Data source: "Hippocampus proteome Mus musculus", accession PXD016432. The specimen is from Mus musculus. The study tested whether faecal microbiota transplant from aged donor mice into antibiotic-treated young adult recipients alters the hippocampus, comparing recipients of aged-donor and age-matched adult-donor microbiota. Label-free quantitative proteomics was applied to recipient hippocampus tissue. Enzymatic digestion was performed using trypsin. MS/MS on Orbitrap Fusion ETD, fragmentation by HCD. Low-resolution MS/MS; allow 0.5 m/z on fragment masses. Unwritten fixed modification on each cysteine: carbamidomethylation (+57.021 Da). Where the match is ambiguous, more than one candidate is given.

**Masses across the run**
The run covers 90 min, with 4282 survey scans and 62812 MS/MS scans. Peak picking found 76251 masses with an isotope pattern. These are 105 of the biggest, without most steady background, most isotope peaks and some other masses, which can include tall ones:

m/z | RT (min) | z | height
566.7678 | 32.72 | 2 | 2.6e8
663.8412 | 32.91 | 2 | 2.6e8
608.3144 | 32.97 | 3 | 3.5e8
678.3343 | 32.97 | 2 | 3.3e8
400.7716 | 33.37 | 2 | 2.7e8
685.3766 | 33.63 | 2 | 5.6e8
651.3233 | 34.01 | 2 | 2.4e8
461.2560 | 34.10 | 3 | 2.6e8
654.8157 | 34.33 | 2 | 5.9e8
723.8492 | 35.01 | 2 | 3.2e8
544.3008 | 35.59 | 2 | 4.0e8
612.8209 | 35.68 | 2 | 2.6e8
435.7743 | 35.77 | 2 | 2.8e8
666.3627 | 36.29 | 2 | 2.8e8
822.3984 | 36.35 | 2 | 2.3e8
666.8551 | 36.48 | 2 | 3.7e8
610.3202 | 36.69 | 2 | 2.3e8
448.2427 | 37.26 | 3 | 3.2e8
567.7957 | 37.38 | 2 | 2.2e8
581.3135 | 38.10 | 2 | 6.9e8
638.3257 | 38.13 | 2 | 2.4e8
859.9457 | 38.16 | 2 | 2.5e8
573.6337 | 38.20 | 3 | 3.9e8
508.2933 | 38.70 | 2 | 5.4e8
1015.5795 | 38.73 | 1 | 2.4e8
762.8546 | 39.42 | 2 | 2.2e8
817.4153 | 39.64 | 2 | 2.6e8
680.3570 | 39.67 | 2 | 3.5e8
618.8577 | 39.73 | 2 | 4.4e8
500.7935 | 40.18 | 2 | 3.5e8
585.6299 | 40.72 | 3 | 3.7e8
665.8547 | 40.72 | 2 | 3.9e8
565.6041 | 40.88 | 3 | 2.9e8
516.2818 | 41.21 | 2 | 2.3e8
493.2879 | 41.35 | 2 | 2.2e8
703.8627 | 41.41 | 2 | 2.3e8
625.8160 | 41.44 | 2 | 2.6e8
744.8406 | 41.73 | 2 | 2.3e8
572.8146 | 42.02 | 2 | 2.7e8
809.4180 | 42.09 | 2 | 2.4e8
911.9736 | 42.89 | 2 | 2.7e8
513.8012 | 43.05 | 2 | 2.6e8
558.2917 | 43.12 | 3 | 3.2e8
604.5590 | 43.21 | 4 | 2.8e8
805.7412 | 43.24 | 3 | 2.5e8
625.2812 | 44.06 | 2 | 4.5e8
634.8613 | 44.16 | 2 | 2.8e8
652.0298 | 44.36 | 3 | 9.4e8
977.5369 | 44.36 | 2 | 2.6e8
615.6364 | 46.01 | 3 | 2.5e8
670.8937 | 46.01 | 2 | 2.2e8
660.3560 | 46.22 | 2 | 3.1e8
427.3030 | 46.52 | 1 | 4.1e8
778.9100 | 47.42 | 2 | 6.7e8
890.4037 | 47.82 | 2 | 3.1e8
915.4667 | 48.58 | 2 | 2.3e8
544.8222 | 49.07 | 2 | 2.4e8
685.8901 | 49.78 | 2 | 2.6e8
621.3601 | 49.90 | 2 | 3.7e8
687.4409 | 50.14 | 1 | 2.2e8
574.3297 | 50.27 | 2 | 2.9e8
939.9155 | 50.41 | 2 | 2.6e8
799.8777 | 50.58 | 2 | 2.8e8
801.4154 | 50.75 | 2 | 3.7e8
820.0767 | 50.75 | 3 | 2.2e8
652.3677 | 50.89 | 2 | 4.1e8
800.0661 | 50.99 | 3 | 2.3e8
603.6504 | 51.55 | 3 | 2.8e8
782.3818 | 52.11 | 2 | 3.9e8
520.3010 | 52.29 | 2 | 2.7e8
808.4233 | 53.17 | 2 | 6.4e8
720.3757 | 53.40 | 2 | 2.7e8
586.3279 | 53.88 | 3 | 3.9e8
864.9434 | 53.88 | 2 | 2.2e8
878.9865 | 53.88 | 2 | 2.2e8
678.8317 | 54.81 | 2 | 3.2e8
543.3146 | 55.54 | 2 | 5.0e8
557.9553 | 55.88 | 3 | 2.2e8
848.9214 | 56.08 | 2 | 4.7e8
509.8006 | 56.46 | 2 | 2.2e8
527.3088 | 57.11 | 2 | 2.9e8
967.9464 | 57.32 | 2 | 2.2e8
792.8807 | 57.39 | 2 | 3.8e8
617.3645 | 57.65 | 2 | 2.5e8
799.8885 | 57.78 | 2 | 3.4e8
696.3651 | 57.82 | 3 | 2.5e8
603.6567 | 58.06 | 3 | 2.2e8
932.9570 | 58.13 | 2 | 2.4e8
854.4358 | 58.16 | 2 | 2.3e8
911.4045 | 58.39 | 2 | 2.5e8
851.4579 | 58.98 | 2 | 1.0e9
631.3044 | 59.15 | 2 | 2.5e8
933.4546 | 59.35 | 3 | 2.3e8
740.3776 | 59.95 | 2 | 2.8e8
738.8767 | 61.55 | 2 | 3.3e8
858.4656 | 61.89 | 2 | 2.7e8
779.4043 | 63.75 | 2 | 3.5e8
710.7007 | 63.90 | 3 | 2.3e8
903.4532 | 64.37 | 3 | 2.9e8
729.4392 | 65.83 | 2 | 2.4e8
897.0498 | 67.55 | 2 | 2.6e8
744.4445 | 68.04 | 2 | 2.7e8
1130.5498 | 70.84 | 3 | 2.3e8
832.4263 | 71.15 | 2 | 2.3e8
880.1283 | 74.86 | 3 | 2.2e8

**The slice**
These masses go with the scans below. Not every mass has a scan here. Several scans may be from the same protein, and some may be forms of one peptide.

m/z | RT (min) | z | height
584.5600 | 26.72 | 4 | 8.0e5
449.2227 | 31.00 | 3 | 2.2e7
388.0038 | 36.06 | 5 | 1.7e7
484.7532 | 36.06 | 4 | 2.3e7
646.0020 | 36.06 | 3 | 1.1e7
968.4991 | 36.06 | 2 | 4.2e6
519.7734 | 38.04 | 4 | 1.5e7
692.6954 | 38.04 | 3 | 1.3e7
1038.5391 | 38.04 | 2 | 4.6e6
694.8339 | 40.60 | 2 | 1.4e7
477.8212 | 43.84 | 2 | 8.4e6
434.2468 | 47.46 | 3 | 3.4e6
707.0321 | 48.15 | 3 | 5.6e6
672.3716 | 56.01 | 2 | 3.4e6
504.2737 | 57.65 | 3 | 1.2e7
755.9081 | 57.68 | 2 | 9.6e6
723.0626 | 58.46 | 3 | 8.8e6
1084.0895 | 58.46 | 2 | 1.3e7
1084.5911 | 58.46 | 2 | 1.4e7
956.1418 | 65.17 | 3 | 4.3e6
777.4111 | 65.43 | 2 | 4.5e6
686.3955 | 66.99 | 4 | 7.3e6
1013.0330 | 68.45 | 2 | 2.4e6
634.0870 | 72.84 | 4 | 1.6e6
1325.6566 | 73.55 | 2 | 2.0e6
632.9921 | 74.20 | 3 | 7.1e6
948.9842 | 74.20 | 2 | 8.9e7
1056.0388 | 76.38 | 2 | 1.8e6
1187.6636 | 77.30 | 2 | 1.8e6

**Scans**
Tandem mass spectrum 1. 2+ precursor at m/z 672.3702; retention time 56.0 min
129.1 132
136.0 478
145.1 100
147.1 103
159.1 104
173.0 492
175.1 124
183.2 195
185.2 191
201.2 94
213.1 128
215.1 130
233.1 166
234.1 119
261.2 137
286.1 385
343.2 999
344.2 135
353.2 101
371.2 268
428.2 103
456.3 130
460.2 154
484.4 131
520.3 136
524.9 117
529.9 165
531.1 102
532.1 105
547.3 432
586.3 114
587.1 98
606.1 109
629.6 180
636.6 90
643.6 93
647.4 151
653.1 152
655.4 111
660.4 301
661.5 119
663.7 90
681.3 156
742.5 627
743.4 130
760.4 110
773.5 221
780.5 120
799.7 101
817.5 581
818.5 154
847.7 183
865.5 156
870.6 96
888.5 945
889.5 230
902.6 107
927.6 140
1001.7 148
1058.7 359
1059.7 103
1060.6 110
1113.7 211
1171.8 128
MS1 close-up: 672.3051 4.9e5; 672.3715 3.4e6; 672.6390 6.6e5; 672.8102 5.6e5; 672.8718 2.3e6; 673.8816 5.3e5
Top candidate: (carb)-ELGIAGLYLHSK (probable)
Peaks accounted for:
y1-H2O 129.1
imm(Y) 136.0
a1 145.1
y1 147.1
b1 173.0
y2 234.1
b2 286.1
b3 343.2
y3-H2O 353.2
y3 371.2
a4 428.2
b4 456.3
y4 484.4
y10²⁺ 529.9
y11²⁺ 586.3
y5 647.4
y6 760.4
y7 817.5
y7 M+1 818.5
y8 888.5
y8 M+1 889.5
y9 1001.7
y10 1058.7
y10 M+1 1059.7
y11 1171.8

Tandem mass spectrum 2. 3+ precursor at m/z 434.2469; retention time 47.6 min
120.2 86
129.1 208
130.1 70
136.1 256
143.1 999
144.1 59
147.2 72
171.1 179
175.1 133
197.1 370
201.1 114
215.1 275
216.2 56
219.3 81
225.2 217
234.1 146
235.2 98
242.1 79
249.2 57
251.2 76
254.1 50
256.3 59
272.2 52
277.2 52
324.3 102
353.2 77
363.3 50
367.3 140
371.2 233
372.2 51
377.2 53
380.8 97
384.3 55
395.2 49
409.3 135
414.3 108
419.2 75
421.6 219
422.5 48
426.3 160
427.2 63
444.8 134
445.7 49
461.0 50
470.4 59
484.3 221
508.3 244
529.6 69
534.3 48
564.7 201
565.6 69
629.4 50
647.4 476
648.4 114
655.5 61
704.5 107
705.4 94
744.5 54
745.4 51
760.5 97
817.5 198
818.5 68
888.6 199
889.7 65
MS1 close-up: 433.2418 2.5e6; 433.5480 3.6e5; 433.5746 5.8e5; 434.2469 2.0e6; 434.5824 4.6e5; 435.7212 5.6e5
Compared with scan 1, this peptide measures about 43.01 Da lighter. Shared peaks include that scan's y1, y2, y3, y5, y6 and y8.
Top candidate: ELGIAGLYLHSK (secure)
Peaks accounted for:
y1-H2O 129.1
imm(Y) 136.1
y1 147.2
a2 215.1
b2-H2O 225.2
y2 234.1
a3 272.2
y5²⁺ 324.3
y3 371.2
y3 M+1 372.2
y6²⁺ 380.8
b4-H2O 395.2
y7²⁺ or b8²⁺ 409.3
y8²⁺ 444.8
y4 or b5 484.3
b10²⁺ 534.3
y5-H2O 629.4
y5 647.4
y5 M+1 648.4
y6 760.5
y7 or b8 817.5
y8 888.6
y8 M+1 889.7

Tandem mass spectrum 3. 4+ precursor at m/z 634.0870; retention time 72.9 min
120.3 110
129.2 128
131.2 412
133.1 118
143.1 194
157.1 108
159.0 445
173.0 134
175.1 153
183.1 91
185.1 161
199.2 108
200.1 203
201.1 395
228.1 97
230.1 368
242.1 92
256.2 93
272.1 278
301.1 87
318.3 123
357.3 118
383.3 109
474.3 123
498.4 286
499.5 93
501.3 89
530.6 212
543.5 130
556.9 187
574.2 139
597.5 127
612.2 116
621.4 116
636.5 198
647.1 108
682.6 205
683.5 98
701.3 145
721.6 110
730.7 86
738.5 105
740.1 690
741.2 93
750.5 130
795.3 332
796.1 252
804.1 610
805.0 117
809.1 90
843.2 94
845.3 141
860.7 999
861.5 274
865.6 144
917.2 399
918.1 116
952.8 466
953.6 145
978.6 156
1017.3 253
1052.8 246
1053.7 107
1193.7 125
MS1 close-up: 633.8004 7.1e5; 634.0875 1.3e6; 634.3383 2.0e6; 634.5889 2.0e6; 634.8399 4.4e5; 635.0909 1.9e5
Top candidate: SAAAEAEAILQDAVSKLDDPLHLR (secure)
Peaks accounted for:
a2 131.2
y1-H2O 157.1
b2 159.0
y1 175.1
b3 230.1
b4 301.1
y5²⁺ 318.3
b6 501.3
y15³⁺ 574.2
y10²⁺ 597.5
b7-H2O or b13-H2O²⁺ 612.2
b13²⁺ 621.4
y12²⁺ 682.6
b8 701.3
y13²⁺ 740.1
y6 750.5
y14²⁺ 804.1
y15²⁺ 860.7
y7 865.6
y16²⁺ 917.2
y17²⁺ 952.8
y8 978.6
y18²⁺ 1017.3
y19²⁺ 1052.8
y10 1193.7

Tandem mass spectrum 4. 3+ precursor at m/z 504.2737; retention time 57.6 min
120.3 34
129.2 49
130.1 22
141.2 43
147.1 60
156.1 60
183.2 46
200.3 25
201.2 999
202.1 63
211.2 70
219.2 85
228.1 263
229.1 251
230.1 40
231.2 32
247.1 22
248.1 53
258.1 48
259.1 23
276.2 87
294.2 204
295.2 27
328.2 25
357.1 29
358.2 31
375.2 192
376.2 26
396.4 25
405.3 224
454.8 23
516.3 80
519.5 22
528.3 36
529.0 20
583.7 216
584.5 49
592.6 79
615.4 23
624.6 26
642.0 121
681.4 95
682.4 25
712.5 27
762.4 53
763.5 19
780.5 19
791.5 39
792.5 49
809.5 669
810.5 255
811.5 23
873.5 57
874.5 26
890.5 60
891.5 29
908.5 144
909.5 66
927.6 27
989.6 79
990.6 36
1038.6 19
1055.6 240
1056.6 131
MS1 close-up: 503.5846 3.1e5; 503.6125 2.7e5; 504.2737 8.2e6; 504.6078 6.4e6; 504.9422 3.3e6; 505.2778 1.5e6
Top candidate: DIVQFVPFRDFK (secure)
Peaks accounted for:
y1-H2O 129.2
y1 147.1
a2 201.2
b2-H2O 211.2
y2-H2O 276.2
y2 294.2
b3 328.2
y6²⁺ 405.3
y7²⁺ 454.8
y8²⁺ 528.3
y9²⁺ 592.6
y10²⁺ 642.0
y5 712.5
y6 809.5
y6 M+1 810.5
y7-H2O 890.5
y7 908.5
y7 M+1 909.5
y8 1055.6
y8 M+1 1056.6

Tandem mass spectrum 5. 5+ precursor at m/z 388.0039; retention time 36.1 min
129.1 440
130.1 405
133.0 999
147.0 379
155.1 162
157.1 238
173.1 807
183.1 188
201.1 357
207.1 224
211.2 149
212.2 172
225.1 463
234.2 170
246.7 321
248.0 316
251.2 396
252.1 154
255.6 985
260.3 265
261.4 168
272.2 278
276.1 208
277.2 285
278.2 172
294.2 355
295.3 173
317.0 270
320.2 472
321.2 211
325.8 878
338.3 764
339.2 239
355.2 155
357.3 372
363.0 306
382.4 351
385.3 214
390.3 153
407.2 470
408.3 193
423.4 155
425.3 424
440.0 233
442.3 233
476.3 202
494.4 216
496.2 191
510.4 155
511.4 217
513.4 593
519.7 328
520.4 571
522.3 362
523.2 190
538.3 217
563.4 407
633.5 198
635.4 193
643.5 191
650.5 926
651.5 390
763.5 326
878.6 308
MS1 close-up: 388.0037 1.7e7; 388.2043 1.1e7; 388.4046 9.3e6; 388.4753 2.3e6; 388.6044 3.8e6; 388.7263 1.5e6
Top candidate: LSLHSLCSCDIHRPLK (secure)
Peaks accounted for:
y1-H2O 129.1
y1 147.0
a2 173.1
b2-H2O 183.1
b2 201.1
y2 260.3
y3 357.3
y6²⁺ 382.4
y7²⁺ 440.0
y12³⁺ or y4-NH3 496.2
y4 513.4
y8²⁺ 519.7
b5 538.3
y9²⁺ 563.4
b6-H2O or y5-NH3 633.5
y10²⁺ 643.5
y5 650.5
y6 763.5
y7 878.6

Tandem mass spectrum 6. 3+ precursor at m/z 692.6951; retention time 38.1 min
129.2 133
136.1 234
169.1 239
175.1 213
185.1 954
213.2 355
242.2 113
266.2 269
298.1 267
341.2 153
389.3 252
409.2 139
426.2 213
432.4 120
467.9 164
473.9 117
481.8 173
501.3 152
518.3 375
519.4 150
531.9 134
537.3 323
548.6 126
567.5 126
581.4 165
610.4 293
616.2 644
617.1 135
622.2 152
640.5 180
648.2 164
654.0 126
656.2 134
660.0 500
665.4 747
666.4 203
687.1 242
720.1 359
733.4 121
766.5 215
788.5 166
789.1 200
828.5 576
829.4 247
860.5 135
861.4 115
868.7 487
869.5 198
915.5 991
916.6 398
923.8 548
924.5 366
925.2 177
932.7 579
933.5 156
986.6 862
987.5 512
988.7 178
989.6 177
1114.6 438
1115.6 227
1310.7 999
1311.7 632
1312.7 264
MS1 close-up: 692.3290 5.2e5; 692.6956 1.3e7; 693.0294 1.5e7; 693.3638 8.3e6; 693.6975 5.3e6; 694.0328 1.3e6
Top candidate: VLQCHKPVQASYFETLR (secure)
Peaks accounted for:
imm(Y) 136.1
y1 175.1
a2 185.1
b2 213.2
b3 341.2
y3 389.3
b7²⁺ 432.4
b8²⁺ 481.8
b4 501.3
y4 518.3
y4 M+1 519.4
b10²⁺ 581.4
y15³⁺ 622.2
y11²⁺ 656.2
y16³⁺ 660.0
y5 665.4
y5 M+1 666.4
prec-H2O³⁺ 687.1
y12²⁺ 720.1
b6 766.5
y13²⁺ 788.5
y6 828.5
y6 M+1 829.4
y14²⁺ 868.7
y7 915.5
y7 M+1 916.6
y15²⁺ 932.7
y8 986.6
y8 M+1 987.5
y9 1114.6
y9 M+1 1115.6
y11 1310.7
y11 M+1 1311.7

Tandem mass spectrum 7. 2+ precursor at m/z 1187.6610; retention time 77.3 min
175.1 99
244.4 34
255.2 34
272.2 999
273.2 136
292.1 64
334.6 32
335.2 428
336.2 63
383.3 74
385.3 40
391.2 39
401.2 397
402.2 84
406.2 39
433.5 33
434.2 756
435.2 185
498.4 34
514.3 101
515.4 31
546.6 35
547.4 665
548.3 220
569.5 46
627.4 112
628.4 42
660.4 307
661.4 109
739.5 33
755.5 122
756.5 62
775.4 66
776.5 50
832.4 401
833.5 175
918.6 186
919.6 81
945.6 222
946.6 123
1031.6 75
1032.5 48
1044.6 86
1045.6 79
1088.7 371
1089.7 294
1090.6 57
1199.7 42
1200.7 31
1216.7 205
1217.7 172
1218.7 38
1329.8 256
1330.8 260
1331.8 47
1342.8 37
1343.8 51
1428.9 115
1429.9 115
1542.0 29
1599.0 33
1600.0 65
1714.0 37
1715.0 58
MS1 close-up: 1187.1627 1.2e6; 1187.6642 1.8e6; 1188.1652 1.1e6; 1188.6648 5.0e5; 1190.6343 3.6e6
Top candidate: none found

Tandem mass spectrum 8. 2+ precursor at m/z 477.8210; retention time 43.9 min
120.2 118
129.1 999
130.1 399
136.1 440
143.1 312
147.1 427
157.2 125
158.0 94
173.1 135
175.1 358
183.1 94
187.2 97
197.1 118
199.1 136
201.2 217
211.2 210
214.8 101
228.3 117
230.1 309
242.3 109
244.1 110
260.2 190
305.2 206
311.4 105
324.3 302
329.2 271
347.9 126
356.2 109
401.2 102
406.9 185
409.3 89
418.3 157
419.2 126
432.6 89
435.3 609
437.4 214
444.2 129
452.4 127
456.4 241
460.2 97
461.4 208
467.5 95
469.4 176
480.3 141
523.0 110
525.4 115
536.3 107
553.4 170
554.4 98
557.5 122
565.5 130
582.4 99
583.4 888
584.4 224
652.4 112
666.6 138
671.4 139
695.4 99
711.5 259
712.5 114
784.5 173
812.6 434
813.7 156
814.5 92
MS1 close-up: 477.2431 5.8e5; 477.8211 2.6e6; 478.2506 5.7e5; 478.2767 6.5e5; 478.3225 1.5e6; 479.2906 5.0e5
Top candidate: (carb)-VTKPLLLK (probable)
Peaks accounted for:
y1-H2O 129.1
b1 143.1
y1 147.1
b2 244.1
y2 260.2
y3-NH3 or y6²⁺ 356.2
y7²⁺ 406.9
b5 582.4
y5 583.4
y5 M+1 584.4
b6 695.4
y6 711.5
y6 M+1 712.5
y7 812.6
y7 M+1 813.7

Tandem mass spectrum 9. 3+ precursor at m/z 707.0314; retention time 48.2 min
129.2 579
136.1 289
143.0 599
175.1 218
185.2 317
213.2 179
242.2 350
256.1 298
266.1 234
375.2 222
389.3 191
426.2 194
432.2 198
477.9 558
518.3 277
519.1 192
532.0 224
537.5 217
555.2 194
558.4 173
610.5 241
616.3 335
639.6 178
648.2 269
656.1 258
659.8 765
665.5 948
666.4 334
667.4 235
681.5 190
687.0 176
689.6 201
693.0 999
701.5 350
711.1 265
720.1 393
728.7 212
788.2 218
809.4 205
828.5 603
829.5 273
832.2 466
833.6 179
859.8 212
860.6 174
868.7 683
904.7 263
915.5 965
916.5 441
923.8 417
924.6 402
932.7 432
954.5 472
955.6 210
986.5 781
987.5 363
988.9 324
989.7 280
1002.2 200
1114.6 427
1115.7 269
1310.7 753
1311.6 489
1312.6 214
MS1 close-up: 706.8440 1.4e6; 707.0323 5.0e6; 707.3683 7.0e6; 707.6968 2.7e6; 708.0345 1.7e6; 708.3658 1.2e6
Relative to scan 6, this peptide measures about 43.01 Da heavier. The peaks in common include scan 6's y8, y9, y11, y11²⁺, y12²⁺, y14²⁺, y15²⁺ and y16³⁺. Moved by the same mass: scan 6's b2 to 256.1, b6 to 809.4.
Top candidate: (carb)-VLQCHKPVQASYFETLR (probable)
Peaks accounted for:
imm(Y) 136.1
b1 143.0
y1 175.1
b2 256.1
y3 389.3
y4 518.3
y11²⁺ 656.1
y16³⁺ 659.8
y5 665.5
y5 M+1 666.4
y12-H2O²⁺ 711.1
y12²⁺ 720.1
b6 809.4
y6 828.5
y6 M+1 829.5
y14²⁺ 868.7
y7 915.5
y15²⁺ 932.7
y8 986.5
y8 M+1 987.5
y16²⁺ 988.9
y9 1114.6
y11 1310.7
y11 M+1 1311.6

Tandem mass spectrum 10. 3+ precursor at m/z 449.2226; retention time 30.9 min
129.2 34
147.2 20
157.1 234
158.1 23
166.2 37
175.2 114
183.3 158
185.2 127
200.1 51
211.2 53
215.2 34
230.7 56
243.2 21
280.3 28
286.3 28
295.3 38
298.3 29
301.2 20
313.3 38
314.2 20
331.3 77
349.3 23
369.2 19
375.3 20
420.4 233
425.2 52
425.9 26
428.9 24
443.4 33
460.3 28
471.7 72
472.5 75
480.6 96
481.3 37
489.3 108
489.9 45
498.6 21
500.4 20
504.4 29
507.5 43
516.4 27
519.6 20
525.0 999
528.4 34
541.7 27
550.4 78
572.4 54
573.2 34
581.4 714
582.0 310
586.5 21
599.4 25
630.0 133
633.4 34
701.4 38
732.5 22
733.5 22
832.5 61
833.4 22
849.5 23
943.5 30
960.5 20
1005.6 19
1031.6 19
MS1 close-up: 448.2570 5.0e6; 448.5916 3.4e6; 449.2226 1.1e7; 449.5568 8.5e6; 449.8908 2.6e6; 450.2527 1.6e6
Top candidate: SPLAQMEEERR (secure)
Peaks accounted for:
a2 or y1-H2O 157.1
y1 175.2
b2 185.2
b3-H2O 280.3
b3 298.3
y2-H2O 313.3
y2 331.3
b4 369.2
y10³⁺ 420.4
y6²⁺ 425.2
y3 460.3
y7-H2O²⁺ 480.6
y7²⁺ 489.3
y8²⁺ 525.0
y9²⁺ 581.4
b10²⁺ 586.5
y10²⁺ 630.0
y6 849.5

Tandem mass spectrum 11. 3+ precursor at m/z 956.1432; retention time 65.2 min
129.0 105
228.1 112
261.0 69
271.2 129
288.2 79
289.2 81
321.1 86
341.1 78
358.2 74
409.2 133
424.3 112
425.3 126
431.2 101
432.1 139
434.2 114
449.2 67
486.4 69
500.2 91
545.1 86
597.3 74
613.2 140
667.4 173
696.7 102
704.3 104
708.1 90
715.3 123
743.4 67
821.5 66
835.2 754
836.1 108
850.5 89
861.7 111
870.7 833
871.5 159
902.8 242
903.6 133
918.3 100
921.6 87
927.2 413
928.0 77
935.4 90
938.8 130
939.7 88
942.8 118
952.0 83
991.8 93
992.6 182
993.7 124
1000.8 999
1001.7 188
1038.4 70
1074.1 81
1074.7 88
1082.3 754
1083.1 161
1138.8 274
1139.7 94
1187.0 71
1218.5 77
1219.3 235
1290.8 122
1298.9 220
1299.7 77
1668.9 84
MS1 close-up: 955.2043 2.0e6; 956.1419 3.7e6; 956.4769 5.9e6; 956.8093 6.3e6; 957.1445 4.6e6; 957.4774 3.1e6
Top candidate: (carb)-VQCCLYFIAPSGHGLKPLDIEFMK (favoured)
Peaks accounted for:
b2 271.2
y3 425.3
b3 431.2
b6²⁺ 434.2
y5 667.4
b5 704.3
y15²⁺ 835.2
b6-NH3 850.5
y16-H2O²⁺ 861.7
y16²⁺ 870.7
y17-H2O²⁺ 918.3
y17²⁺ 927.2
y18-H2O²⁺ 991.8
y8 992.6
y8 M+1 993.7
y18²⁺ 1000.8
y19²⁺ 1082.3
y20²⁺ 1138.8
y21²⁺ 1218.5
y11 1290.8
y22²⁺ 1298.9
y15 1668.9

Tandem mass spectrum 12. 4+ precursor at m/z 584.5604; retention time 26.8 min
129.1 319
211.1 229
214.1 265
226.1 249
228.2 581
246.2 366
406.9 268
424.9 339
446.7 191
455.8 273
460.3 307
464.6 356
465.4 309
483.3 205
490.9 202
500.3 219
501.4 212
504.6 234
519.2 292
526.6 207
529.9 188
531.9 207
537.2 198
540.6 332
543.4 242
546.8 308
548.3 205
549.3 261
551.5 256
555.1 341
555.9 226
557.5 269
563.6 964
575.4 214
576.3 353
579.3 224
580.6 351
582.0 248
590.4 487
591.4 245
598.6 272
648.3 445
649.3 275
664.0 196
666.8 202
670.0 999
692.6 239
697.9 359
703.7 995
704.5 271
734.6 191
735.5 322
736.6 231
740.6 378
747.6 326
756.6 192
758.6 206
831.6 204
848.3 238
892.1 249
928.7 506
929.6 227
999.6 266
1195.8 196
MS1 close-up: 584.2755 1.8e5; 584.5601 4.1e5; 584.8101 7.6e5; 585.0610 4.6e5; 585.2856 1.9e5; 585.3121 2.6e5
Top candidate: VQTPQSPHQHPVAPGAIADKEK (secure)
Peaks accounted for:
y1-H2O 129.1
b2-NH3 211.1
b2 228.2
y4 519.2
y5 590.4
y5 M+1 591.4
y12²⁺ 598.6
y13²⁺ 666.8
y19³⁺ 670.0
y6 or y20³⁺ 703.7
y7-H2O 756.6
y8 831.6
y16²⁺ 848.3
y9 928.7
y9 M+1 929.6
y10 999.6
y12 1195.8

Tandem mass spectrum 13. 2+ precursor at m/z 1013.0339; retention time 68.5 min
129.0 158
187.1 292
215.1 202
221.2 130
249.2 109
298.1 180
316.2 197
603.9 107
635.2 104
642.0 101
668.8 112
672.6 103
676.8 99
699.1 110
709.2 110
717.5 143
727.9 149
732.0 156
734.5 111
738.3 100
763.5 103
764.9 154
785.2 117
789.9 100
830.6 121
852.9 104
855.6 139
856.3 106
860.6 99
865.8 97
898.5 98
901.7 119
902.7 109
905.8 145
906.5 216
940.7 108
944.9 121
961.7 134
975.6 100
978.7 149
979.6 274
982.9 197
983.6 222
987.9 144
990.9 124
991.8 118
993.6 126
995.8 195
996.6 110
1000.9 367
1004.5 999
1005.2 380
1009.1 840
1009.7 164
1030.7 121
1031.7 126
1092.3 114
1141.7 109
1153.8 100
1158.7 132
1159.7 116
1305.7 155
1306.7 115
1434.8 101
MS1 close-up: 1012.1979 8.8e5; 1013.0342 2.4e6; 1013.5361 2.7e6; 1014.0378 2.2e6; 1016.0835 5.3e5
Top candidate: TITFEQFQEALEELAKK (secure)
Peaks accounted for:
a2 187.1
b2 215.1
b3-H2O 298.1
b3 316.2
y6 or y12²⁺ 717.5
y7 830.6
y14²⁺ 855.6
y8 901.7
prec-H2O²⁺ 1004.5
y9 1030.7
y10 1158.7
y10 M+1 1159.7
y11 1305.7
y11 M+1 1306.7

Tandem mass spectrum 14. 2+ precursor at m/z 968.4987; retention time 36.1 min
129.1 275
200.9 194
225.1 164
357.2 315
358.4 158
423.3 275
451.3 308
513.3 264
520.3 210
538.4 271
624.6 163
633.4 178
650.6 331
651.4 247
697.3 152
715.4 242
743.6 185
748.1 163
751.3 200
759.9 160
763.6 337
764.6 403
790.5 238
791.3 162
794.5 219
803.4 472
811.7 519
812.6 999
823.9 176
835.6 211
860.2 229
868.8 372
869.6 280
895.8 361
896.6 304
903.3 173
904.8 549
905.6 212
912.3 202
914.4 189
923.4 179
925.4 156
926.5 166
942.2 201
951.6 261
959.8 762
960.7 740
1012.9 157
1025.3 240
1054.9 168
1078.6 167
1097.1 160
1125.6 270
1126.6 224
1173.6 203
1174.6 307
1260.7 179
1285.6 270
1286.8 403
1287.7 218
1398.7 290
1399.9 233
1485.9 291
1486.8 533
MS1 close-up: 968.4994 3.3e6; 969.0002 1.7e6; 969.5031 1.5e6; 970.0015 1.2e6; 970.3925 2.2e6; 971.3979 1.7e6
The same neutral mass as scan 5, in a different charge state and at about the same time. The peaks in common include scan 5's b5, y3, y4, y5 and y6.
Top candidate: LSLHSLCSCDIHRPLK (secure)
Peaks accounted for:
y1-H2O 129.1
y3 357.2
a4 423.3
b4 451.3
y4 513.3
b5-H2O 520.3
b5 538.4
b6-H2O or y5-NH3 633.4
y5 650.6
y12²⁺ 743.6
y6 763.6
b13²⁺ 790.5
y14²⁺ 868.8
b15²⁺ 895.8
y15²⁺ 912.3
prec-H2O²⁺ 959.8
y9 1125.6
y9 M+1 1126.6
b10 1173.6
y10 1285.6
b11 1286.8
b11 M+1 1287.7
y11 1398.7
y11 M+1 1399.9
y12 1485.9

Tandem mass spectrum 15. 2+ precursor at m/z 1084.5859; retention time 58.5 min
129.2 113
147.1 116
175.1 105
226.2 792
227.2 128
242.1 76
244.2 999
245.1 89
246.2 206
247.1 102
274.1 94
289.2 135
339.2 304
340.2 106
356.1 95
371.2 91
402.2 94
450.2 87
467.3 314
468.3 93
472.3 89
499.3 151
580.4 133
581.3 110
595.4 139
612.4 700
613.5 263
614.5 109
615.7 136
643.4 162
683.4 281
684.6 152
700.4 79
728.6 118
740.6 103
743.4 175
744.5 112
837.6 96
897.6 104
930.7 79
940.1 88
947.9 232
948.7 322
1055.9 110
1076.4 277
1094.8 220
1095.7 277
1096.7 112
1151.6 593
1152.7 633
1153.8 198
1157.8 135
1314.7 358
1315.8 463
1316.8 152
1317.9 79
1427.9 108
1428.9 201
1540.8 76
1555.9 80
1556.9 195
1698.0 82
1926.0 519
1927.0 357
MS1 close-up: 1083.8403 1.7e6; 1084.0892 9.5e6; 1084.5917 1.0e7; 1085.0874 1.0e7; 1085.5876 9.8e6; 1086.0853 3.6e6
Top candidate: CLPQIQLYGPTN(deam)VAPIINR (favoured); alternatively CLPQIQ(deam)LYGPTNVAPIINR (outside chance)
The fragments leave the site open.
Peaks accounted for under the best match:
y1 175.1
a2 246.2
b2 274.1
y2 289.2
b3 371.2
y3 402.2
b4 499.3
b5-NH3 or y5-NH3 595.4
y5 or b5 612.4
y6 683.4
y6 M+1 684.6
b6 740.6
y8 897.6
y10 1095.7
y10 M+1 1096.7
y11 1152.7
y11 M+1 1153.8
y12 1315.8
y12 M+1 1316.8
y13 1428.9
y14 or b14 1556.9

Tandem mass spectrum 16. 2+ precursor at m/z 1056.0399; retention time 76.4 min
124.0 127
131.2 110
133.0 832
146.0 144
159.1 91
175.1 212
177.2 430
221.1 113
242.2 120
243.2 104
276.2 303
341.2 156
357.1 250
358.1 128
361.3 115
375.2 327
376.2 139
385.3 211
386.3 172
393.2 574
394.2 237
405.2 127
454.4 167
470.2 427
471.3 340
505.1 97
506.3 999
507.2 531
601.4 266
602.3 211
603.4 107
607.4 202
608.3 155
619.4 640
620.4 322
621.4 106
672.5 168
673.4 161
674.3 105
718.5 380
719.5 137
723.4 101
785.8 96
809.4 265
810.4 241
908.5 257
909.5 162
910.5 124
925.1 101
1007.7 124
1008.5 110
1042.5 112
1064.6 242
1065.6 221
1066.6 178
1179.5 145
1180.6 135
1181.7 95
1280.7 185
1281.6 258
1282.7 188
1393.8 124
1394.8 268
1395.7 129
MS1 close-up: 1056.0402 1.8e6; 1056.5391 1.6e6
Top candidate: (carb)-YSVLLVLTDGVVSDMAETR (probable)
Peaks accounted for:
y1 175.1
y2 276.2
b3-H2O 375.2
b3 393.2
y3 405.2
b4 506.3
b5-H2O 601.4
y5 607.4
b5 619.4
b5 M+1 620.4
b6 718.5
b6 M+1 719.5
y7 809.4
y8 908.5
y8 M+1 909.5
y10 1064.6
y11 1179.5
y11 M+1 1180.6
y12 1280.7
y13 1393.8

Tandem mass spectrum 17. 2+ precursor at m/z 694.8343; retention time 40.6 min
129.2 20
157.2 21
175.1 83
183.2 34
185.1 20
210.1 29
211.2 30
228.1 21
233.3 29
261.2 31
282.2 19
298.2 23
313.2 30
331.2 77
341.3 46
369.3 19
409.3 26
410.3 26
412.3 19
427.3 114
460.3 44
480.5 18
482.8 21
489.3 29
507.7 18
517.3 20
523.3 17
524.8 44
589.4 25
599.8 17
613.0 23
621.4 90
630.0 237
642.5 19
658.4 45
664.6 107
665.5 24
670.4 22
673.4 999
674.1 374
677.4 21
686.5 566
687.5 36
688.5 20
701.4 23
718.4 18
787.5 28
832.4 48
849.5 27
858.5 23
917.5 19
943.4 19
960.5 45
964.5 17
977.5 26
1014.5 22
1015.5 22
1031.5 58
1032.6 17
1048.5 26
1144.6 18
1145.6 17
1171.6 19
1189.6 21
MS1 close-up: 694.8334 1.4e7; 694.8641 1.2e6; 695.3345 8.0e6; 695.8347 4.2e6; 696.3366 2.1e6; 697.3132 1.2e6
Against scan 10, this peptide measures about 43.01 Da heavier. The peaks in common include that scan's y1, y2, y3, y6, y7²⁺, y8²⁺ and y10²⁺. Shifted by that mass: that scan's b2 to 228.1, b3 to 341.3.
Top candidate: (carb)-SPLAQMEEERR (probable)
Peaks accounted for:
y1-H2O 157.2
y1 175.1
b2-H2O 210.1
b2 228.1
y2 331.2
b3 341.3
y3 460.3
y7²⁺ 489.3
y8²⁺ 524.8
y4 589.4
y10²⁺ 630.0
y5-NH3 701.4
y6-NH3 832.4
y6 849.5
y7-NH3 960.5
y7 977.5
y8-NH3 1031.5
y8-NH3 M+1 1032.6
y8 1048.5

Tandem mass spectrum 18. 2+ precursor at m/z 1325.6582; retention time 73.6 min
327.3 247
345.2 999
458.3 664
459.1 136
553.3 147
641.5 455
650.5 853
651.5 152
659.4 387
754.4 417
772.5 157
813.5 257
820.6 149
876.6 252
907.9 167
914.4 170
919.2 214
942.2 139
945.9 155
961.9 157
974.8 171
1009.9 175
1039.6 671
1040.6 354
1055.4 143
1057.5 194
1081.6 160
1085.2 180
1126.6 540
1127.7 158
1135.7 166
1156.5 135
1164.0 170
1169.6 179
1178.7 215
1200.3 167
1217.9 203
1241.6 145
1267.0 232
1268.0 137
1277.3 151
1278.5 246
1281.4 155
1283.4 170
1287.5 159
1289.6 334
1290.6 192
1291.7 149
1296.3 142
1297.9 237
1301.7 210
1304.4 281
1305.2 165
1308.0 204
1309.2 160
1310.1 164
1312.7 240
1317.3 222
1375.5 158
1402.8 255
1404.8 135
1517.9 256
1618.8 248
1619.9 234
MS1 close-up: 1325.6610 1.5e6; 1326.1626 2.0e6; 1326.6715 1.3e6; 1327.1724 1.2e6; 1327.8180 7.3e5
Top candidate: (carb)-STLINSLFLTDLYSPEYPGPSHR (probable)
Peaks accounted for:
b3-H2O 327.3
b3 345.2
b4 458.3
b4 M+1 459.1
y5 553.3
b6-H2O 641.5
y6 650.5
y6 M+1 651.5
b6 659.4
b7-H2O 754.4
b7 772.5
y7 813.5
y9 1039.6
y9 M+1 1040.6
y10 1126.6
y10 M+1 1127.7
y11 1289.6
y11 M+1 1290.6
y12 1402.8
y13 1517.9
y14 1618.8
y14 M+1 1619.9

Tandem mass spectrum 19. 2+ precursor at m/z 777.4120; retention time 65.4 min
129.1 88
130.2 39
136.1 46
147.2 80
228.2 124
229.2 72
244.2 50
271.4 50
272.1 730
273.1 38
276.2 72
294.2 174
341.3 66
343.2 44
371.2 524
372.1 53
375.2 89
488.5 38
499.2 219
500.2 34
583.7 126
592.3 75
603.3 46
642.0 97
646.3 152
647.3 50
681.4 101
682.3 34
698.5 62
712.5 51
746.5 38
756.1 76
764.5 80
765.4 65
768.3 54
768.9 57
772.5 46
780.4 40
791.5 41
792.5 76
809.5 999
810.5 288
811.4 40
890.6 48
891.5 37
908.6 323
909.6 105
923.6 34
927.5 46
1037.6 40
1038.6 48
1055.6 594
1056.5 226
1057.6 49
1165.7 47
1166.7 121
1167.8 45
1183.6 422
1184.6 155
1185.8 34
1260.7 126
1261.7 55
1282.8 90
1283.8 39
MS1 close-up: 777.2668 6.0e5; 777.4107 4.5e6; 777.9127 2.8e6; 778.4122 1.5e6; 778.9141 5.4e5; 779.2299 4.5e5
Compared with scan 4, the neutral mass is about 43.01 Da heavier. Recurring here: that scan's y1, y2, y5, y6, y7, y8 and y10²⁺. Moved by the same mass: that scan's b3 to 371.2.
Top candidate: (carb)-DIVQFVPFRDFK (probable)
Peaks accounted for:
y1-H2O 129.1
y1 147.2
a2 244.2
b2 272.1
y2-H2O 276.2
y2 294.2
a3 343.2
b3 371.2
b3 M+1 372.1
b4 499.2
b4 M+1 500.2
y10²⁺ 642.0
b5 646.3
b5 M+1 647.3
y11²⁺ 698.5
y5 712.5
y6-H2O 791.5
y6-NH3 792.5
y6 809.5
y6 M+1 810.5
y7-H2O 890.6
y7 908.6
y7 M+1 909.6
y8-H2O 1037.6
y8-NH3 1038.6
y8 1055.6
y8 M+1 1056.5
y9-H2O 1165.7
y9-NH3 1166.7
y9-NH3 M+1 1167.8
y9 1183.6
y9 M+1 1184.6
b10 1260.7
b10 M+1 1261.7
y10 1282.8
y10 M+1 1283.8

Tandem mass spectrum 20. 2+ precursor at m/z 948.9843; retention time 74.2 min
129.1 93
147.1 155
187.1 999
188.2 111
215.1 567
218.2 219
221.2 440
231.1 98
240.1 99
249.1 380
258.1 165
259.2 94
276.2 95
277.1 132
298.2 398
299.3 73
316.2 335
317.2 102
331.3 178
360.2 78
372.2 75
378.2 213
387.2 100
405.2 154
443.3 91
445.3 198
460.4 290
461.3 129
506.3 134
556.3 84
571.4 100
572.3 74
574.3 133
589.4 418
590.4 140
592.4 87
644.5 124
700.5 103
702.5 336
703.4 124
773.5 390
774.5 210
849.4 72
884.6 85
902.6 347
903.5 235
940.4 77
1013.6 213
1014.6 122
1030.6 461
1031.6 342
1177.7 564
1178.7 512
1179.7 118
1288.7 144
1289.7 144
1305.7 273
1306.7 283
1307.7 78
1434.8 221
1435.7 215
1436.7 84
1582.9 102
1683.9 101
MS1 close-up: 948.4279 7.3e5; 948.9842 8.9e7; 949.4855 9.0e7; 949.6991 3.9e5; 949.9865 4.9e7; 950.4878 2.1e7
Relative to scan 13, this peptide measures about 128.10 Da lighter. The peaks in common include that scan's b2 and b3. Shifted by that mass: scan 13's y7 to 702.5 (y6 here), y8 to 773.5 (y7 here), y9 to 902.6 (y8 here), y10 to 1030.6 (y9 here), y11 to 1177.7 (y10 here).
Top candidate: TITFEQFQEALEELAK (secure)
Peaks accounted for:
y1 147.1
a2 187.1
b2 215.1
y2 218.2
b3-H2O 298.2
b3 316.2
y3 331.3
y4-NH3 443.3
b4-H2O 445.3
y4 460.4
y5-H2O 571.4
b5-H2O 574.3
y5 589.4
y5 M+1 590.4
b5 592.4
y11-H2O²⁺ 644.5
y6 702.5
y7 773.5
y7 M+1 774.5
b7-H2O 849.4
y8-H2O 884.6
y8 902.6
y8 M+1 903.5
y9-NH3 1013.6
y9-NH3 M+1 1014.6
y9 1030.6
y9 M+1 1031.6
y10 1177.7
y10 M+1 1178.7
y11-NH3 1288.7
y11-NH3 M+1 1289.7
y11 1305.7
y12 1434.8
y12 M+1 1435.7

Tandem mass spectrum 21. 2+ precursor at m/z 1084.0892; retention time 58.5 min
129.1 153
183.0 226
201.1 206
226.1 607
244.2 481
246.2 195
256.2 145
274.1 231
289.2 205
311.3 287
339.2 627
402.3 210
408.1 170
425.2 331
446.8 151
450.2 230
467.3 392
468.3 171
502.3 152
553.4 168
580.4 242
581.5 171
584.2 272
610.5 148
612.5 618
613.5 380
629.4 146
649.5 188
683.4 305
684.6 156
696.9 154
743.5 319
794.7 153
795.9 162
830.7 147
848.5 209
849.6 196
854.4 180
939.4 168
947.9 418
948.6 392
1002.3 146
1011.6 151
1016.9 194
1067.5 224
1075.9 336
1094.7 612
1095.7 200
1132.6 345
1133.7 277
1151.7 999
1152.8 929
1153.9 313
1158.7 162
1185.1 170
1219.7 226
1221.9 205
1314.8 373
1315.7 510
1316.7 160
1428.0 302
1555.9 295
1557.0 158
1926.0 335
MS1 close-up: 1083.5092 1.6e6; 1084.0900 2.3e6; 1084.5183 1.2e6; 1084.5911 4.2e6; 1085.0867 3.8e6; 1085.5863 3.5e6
Top candidate: CLPQIQLYGPTNVAPIINR (secure)
Peaks accounted for:
a2 246.2
b2-H2O 256.2
b2 274.1
y2 289.2
y3 402.3
y5 612.5
y6 683.4
y17²⁺ 947.9
y10 1094.7
y10 M+1 1095.7
y11 1151.7
y12 1314.8
y13 1428.0
y14 1555.9
y14 M+1 1557.0

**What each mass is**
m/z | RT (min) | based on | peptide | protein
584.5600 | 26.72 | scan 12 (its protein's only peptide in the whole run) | VQTPQSPHQHPVAPGAIADKEK | Iqsec3 (rests on one peptide)
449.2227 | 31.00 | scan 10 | SPLAQMEEERR | Septin7
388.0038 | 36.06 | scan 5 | LSLHSLCSCDIHRPLK | Cpne6
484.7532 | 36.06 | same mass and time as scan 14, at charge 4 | LSLHSLCSCDIHRPLK | Cpne6
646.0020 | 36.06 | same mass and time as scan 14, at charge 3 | LSLHSLCSCDIHRPLK | Cpne6
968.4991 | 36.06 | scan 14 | LSLHSLCSCDIHRPLK | Cpne6
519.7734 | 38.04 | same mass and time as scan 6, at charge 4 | VLQCHKPVQASYFETLR | Nudt3
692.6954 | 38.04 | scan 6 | VLQCHKPVQASYFETLR | Nudt3
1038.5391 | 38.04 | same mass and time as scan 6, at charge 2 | VLQCHKPVQASYFETLR | Nudt3
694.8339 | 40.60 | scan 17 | (carb)-SPLAQMEEERR | Septin7
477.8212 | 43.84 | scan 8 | (carb)-VTKPLLLK | Cpne6
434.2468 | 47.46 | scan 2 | ELGIAGLYLHSK | Map4 (or a close relative)
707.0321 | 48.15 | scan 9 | (carb)-VLQCHKPVQASYFETLR | Nudt3
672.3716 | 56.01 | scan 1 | (carb)-ELGIAGLYLHSK | Map4 (or a close relative)
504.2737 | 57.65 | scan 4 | DIVQFVPFRDFK | Cpne6
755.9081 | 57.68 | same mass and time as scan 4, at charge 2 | DIVQFVPFRDFK | Cpne6
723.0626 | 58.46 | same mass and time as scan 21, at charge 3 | CLPQIQLYGPTNVAPIINR | Cpne6
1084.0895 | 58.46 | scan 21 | CLPQIQLYGPTNVAPIINR | Cpne6
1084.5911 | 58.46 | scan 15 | CLPQIQLYGPTN(deam)VAPIINR (uncertain) | Cpne6, if the peptide is right
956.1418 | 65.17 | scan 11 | (carb)-VQCCLYFIAPSGHGLKPLDIEFMK (uncertain) | Septin7, if the peptide is right
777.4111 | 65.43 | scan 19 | (carb)-DIVQFVPFRDFK | Cpne6
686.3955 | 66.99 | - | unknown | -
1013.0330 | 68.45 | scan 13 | TITFEQFQEALEELAKK | Tppp
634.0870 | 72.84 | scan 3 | SAAAEAEAILQDAVSKLDDPLHLR | Hip1r
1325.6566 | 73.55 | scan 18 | (carb)-STLINSLFLTDLYSPEYPGPSHR | Septin7
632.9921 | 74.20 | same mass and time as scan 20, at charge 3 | TITFEQFQEALEELAK | Tppp
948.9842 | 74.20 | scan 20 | TITFEQFQEALEELAK | Tppp
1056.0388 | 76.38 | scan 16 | (carb)-YSVLLVLTDGVVSDMAETR | Cpne6
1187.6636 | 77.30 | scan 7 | unknown | -

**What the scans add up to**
- Scans 4, 5, 8, 14, 16, 19 and 21: 5 peptides of Copine-6 (Cpne6, Q9Z140). These scans cover residues 123-130, 209-224, 400-418, 435-453 and 500-511 of its 557 residues. Scan 15 may belong here too.
- Scans 10, 17 and 18: 2 peptides of Septin-7 (Septin7, O55131). These scans cover residues 63-85 and 333-343 of its 436 residues. Scan 11 may belong here too.
- Scans 13 and 20: 2 peptides of Tubulin polymerization-promoting protein (Tppp, Q7TQD2). These scans cover residues 109-125 of its 218 residues.